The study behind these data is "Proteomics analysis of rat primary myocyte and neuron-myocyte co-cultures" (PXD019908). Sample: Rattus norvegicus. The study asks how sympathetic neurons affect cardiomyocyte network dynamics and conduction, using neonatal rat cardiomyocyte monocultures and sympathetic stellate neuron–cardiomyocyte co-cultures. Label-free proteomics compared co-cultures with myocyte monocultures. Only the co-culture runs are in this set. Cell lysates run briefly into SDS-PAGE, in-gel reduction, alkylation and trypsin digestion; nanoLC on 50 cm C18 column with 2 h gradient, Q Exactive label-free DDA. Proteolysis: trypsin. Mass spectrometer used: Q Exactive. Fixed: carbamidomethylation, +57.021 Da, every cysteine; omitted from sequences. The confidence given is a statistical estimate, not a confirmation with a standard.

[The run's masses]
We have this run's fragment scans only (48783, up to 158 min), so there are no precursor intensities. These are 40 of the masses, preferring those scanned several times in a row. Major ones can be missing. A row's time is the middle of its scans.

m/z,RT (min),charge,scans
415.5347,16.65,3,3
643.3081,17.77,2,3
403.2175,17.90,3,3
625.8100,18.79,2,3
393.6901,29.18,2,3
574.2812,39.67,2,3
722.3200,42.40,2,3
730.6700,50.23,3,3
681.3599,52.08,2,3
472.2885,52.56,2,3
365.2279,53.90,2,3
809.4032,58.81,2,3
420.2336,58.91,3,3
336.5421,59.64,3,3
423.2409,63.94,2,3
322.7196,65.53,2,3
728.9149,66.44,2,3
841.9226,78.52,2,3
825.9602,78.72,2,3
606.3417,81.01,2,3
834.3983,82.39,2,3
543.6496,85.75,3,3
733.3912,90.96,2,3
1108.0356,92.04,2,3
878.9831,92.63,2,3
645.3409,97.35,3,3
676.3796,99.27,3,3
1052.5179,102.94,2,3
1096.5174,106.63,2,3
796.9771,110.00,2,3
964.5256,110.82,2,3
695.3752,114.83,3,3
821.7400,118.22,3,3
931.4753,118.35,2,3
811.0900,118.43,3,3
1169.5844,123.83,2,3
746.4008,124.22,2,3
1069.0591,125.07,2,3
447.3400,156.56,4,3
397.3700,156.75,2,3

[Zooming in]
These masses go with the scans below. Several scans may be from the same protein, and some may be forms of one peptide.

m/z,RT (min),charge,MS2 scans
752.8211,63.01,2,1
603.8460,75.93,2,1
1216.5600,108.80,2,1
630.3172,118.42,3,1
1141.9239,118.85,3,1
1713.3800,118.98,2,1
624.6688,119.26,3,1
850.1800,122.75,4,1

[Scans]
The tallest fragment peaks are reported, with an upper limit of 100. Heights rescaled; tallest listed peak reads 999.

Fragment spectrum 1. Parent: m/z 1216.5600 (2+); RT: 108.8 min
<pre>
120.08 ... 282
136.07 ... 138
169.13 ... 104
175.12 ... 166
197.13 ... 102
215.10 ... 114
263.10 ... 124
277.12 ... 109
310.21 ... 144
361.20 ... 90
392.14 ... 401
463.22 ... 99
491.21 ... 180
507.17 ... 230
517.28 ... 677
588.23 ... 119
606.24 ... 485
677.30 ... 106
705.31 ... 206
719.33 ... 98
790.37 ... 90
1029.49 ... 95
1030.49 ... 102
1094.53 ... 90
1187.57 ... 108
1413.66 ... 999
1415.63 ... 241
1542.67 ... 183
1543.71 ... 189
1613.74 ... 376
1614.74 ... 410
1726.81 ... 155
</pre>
Labelled peaks: immonium F at 120.08, immonium Y at 136.07, y1+ at 175.12, b2+ at 215.10, DF internal at 263.10, FE internal at 277.12, y2+ at 361.20, DFE internal at 392.14, a4+ at 463.22, b4+ at 491.21, DFED internal at 507.17, y4+ at 517.28, b5-H2O+ at 588.23, b5+ at 606.24, b6+ at 705.31, y8+ at 1029.49, y8+ 13C at 1030.49, y10+ at 1187.57, y12+ at 1413.66, y13+ at 1542.67, y14+ at 1613.74, y14+ 13C at 1614.74, y15+ at 1726.81
Proposed peptides: {"VDFEDVIAEPEGTYSFDGVWR via the M+1 peak": "high, 99%"}
Source protein: Caveolin-3 (Cav3, P51638)

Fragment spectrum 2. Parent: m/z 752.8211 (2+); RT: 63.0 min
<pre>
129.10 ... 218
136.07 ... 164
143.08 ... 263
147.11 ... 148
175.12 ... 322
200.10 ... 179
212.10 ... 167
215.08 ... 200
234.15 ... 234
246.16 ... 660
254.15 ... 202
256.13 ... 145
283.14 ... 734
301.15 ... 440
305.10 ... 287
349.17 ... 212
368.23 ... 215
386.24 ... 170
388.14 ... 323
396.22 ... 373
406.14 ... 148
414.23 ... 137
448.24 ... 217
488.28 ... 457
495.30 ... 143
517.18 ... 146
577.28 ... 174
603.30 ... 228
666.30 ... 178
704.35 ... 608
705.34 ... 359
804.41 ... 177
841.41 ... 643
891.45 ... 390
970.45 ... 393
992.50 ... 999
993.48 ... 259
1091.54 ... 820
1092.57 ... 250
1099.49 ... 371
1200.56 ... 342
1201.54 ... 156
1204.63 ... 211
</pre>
Labelled peaks: y1+ at 175.12, y2+ at 246.16, b2+ at 305.10, b3-H2O+ at 388.14, b3+ at 406.14, y4+ at 488.28, b4-H2O+ at 517.18, y5+ at 603.30, y11++ at 666.30, y6+ at 704.35, y7+ at 841.41, y8+ at 970.45, y9+ at 1099.49
Proposed peptides: {"(ac)-MMTEEHTDLEAR": "high, 99%"}
Source protein: Caveolin-3 (Cav3, P51638)

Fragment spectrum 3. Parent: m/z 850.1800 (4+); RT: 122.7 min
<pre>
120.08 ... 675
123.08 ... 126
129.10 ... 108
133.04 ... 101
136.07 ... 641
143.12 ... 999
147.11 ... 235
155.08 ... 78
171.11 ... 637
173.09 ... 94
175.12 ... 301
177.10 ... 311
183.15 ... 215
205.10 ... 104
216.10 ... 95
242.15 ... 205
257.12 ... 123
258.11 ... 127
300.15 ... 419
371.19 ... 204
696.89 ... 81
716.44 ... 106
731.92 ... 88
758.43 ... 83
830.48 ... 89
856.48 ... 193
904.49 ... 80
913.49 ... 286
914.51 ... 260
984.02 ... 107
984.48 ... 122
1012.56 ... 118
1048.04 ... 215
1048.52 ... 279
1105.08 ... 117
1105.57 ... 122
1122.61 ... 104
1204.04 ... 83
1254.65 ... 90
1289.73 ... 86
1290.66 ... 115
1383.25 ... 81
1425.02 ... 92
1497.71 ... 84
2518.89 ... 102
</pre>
Labelled peaks: immonium C(cam) at 133.04, a2+ at 143.12, PG internal at 155.08, b2+ at 171.11, y1+ at 175.12, LQ internal at 242.15, NAA internal at 257.12, AAD internal at 258.11, b3+ at 300.15, b4+ at 371.19, y6+ at 716.44, y13++ at 731.92, y16++ at 904.49, y17++ at 984.48, y18++ at 1048.52, y19++ at 1105.08, y10-NH3+ at 1105.57, y10+ at 1122.61, y22++ at 1254.65
Proposed peptides: {"GIEACTNAADALLQCMN(deam)VALRPGHDMLLAIR via the M+2 peak": "medium, 65%", "GIEACTNAADALLQCMNVALRPGHDMLLAIR via the M+3 peak": "very low, 20%", "anything else": "very low, 15%"}
Either deamidation, or the instrument picked a heavier isotope.
Source protein: Exocyst complex component 1 (Exoc1, A0A8I5ZLJ5)

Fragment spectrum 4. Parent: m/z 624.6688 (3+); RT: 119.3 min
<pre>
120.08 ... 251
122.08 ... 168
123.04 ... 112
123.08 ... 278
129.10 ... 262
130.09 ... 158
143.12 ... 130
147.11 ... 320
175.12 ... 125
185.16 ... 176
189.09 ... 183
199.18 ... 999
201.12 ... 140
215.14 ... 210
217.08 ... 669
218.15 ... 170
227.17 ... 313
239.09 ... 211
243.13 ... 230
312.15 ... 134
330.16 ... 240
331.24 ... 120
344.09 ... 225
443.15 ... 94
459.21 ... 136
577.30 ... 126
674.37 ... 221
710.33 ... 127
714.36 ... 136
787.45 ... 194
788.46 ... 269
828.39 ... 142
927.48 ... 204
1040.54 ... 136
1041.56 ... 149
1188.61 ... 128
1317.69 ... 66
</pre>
Labelled peaks: immonium F at 120.08, y1-H2O+ at 129.10, y1-NH3+ at 130.09, y1+ at 147.11, SE-CO internal at 189.09, a2+ at 199.18, y2-NH3+ at 201.12, EI-CO internal at 215.14, SE internal at 217.08, y2+ at 218.15, b2+ at 227.17, EI internal at 243.13, LSE-H2O internal at 312.15, LSE internal at 330.16, y3+ at 331.24, SEIE internal at 459.21, y5+ at 577.30, y6+ at 714.36, y7+ at 828.39, y8+ at 927.48, y9+ at 1040.54
Proposed peptides: {"LLSEIEFLVNHMDLAK": "high, 99%"}
Source protein: Exocyst complex component 1 (Exoc1, A0A8I5ZLJ5)

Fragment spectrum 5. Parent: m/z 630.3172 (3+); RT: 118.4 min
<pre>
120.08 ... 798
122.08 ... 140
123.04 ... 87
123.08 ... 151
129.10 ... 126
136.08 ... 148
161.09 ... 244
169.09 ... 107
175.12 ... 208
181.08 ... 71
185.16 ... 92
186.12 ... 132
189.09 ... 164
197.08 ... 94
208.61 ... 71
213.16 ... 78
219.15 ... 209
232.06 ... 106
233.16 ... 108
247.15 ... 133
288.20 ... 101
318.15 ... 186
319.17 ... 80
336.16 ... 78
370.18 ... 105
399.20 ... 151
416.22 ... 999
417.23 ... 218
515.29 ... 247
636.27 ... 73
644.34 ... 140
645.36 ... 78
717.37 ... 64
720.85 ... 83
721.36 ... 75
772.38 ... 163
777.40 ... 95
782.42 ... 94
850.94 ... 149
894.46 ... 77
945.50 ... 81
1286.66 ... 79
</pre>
Labelled peaks: immonium F at 120.08, immonium Y at 136.08, a2+ at 161.09, y1+ at 175.12, b2+ at 189.09, y4++ at 208.61, b3-H2O+ at 318.15, y3+ at 319.17, b3+ at 336.16, y4-NH3+ at 399.20, y4+ at 416.22, y5+ at 515.29, y6+ at 644.34, y12++ at 720.85, y7+ at 772.38, y13++ at 777.40, y14++ at 850.94, y15++ at 894.46
Proposed peptides: {"TSFIQYLLEQEVPGSR + a sodium ion in place of a proton (+21.982 Da) (site open)": "fairly high, 90%"}
Source protein: EH domain-containing protein 2 (Ehd2, Q4V8H8)

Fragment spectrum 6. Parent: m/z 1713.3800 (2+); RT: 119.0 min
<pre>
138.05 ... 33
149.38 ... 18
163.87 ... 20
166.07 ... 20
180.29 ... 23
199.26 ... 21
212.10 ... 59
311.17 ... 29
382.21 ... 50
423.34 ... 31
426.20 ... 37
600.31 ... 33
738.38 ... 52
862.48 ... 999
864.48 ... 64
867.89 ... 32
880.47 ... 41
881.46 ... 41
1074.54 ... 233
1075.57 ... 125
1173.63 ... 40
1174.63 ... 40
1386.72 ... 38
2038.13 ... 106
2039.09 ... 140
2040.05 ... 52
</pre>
Labelled peaks: PN internal at 212.10, DPNV internal at 426.20, b7+ at 738.38, y8+ at 862.48, b9+ at 880.47, y10+ at 1074.54, y21-NH3++ at 1075.57, y11+ at 1173.63, y20+ at 2038.13
Proposed peptides: {"ALQDPNVAAFMVEPIQGEAGVIVPDPGYLTGVR via the M+2 peak": "low, 50%", "ALQDPNVAAFMVEPIQ(deam)GEAGVIVPDPGYLTGVR via the M+1 peak": "very low, 5%", "anything else": "low, 45%"}
Either deamidation, or the instrument picked a heavier isotope.
Source protein: Ornithine aminotransferase, mitochondrial (Oat, P04182), if the peptide is right

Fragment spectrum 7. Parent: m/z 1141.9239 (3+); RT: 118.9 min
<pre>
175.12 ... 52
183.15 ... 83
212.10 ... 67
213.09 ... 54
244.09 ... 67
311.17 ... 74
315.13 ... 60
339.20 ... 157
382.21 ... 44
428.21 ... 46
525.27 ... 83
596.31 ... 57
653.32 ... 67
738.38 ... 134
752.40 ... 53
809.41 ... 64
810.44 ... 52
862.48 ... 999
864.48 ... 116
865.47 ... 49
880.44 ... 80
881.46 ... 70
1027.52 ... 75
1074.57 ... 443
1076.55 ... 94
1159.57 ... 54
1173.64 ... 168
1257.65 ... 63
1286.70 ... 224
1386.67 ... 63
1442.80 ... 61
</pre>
Labelled peaks: y1+ at 175.12, PN internal at 212.10, DP internal at 213.09, QD internal at 244.09, PNV internal at 311.17, QGE internal at 315.13, PIQ internal at 339.20, PNVA internal at 382.21, b4+ at 428.21, b5+ at 525.27, PIQGEA internal at 596.31, b7+ at 738.38, b8+ at 809.41, y8+ at 862.48, b9+ at 880.44, b10+ at 1027.52, y10+ at 1074.57, y11+ at 1173.64, b12+ at 1257.65, y12+ at 1286.70, b13+ at 1386.67, y14+ at 1442.80
Proposed peptides: {"ALQDPNVAAFMVEPIQGEAGVIVPDPGYLTGVR": "fairly high, 90%"}
Source protein: Ornithine aminotransferase, mitochondrial (Oat, P04182)

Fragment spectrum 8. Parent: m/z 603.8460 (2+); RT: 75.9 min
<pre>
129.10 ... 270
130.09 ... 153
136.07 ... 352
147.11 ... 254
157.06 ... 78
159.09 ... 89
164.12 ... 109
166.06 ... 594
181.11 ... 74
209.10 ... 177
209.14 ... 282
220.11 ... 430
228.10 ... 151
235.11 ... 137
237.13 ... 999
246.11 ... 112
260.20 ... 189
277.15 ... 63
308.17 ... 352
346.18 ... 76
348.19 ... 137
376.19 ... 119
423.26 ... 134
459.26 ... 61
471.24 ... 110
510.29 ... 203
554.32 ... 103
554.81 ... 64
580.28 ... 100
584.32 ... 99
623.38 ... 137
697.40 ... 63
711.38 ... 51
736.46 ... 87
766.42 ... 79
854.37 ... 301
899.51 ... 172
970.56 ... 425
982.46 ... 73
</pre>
Labelled peaks: y1-H2O+ at 129.10, y1-NH3+ at 130.09, immonium Y at 136.07, y1+ at 147.11, HA-CO internal at 181.11, HA internal at 209.10, a2+ at 209.14, AY internal at 235.11, b2+ at 237.13, y2+ at 260.20, YI internal at 277.15, b3+ at 308.17, y3+ at 423.26, b4+ at 471.24, y4+ at 510.29, y9++ at 554.32, b5+ at 584.32, y5+ at 623.38, b6+ at 697.40, y6+ at 736.46, b7-H2O+ at 766.42, y7+ at 899.51, y8+ at 970.56
Proposed peptides: {"VHAYIISYLK": "high, 99%"}
Source protein: EH domain-containing protein 2 (Ehd2, Q4V8H8)

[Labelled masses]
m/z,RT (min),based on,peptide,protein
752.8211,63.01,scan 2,(ac)-MMTEEHTDLEAR,Cav3
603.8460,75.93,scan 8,VHAYIISYLK,Ehd2
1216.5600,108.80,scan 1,VDFEDVIAEPEGTYSFDGVWR via the M+1 peak,Cav3
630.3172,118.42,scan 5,TSFIQYLLEQEVPGSR + a sodium ion in place of a proton (+21.982 Da) (site open),Ehd2
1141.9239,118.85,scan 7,ALQDPNVAAFMVEPIQGEAGVIVPDPGYLTGVR,Oat
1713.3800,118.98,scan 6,ALQDPNVAAFMVEPIQGEAGVIVPDPGYLTGVR via the M+2 peak (uncertain),"Oat, if the peptide is right"
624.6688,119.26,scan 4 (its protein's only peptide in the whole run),LLSEIEFLVNHMDLAK,Exoc1 (rests on one peptide)
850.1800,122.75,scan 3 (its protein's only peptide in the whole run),GIEACTNAADALLQCMN(deam)VALRPGHDMLLAIR via the M+2 peak (uncertain),Exoc1 (rests on one peptide)

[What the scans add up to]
- Scans 1 and 2: 2 peptides of Caveolin-3 (Cav3, P51638). These scans cover residues 1-12 and 39-59 of its 151 residues.
- Scans 3 and 4: 2 peptides of Exocyst complex component 1 (Exoc1, A0A8I5ZLJ5). These scans cover residues 276-291 and 307-337 of its 919 residues.
- Scans 5 and 8: 2 peptides of EH domain-containing protein 2 (Ehd2, Q4V8H8). These scans cover residues 72-87 and 306-315 of its 543 residues.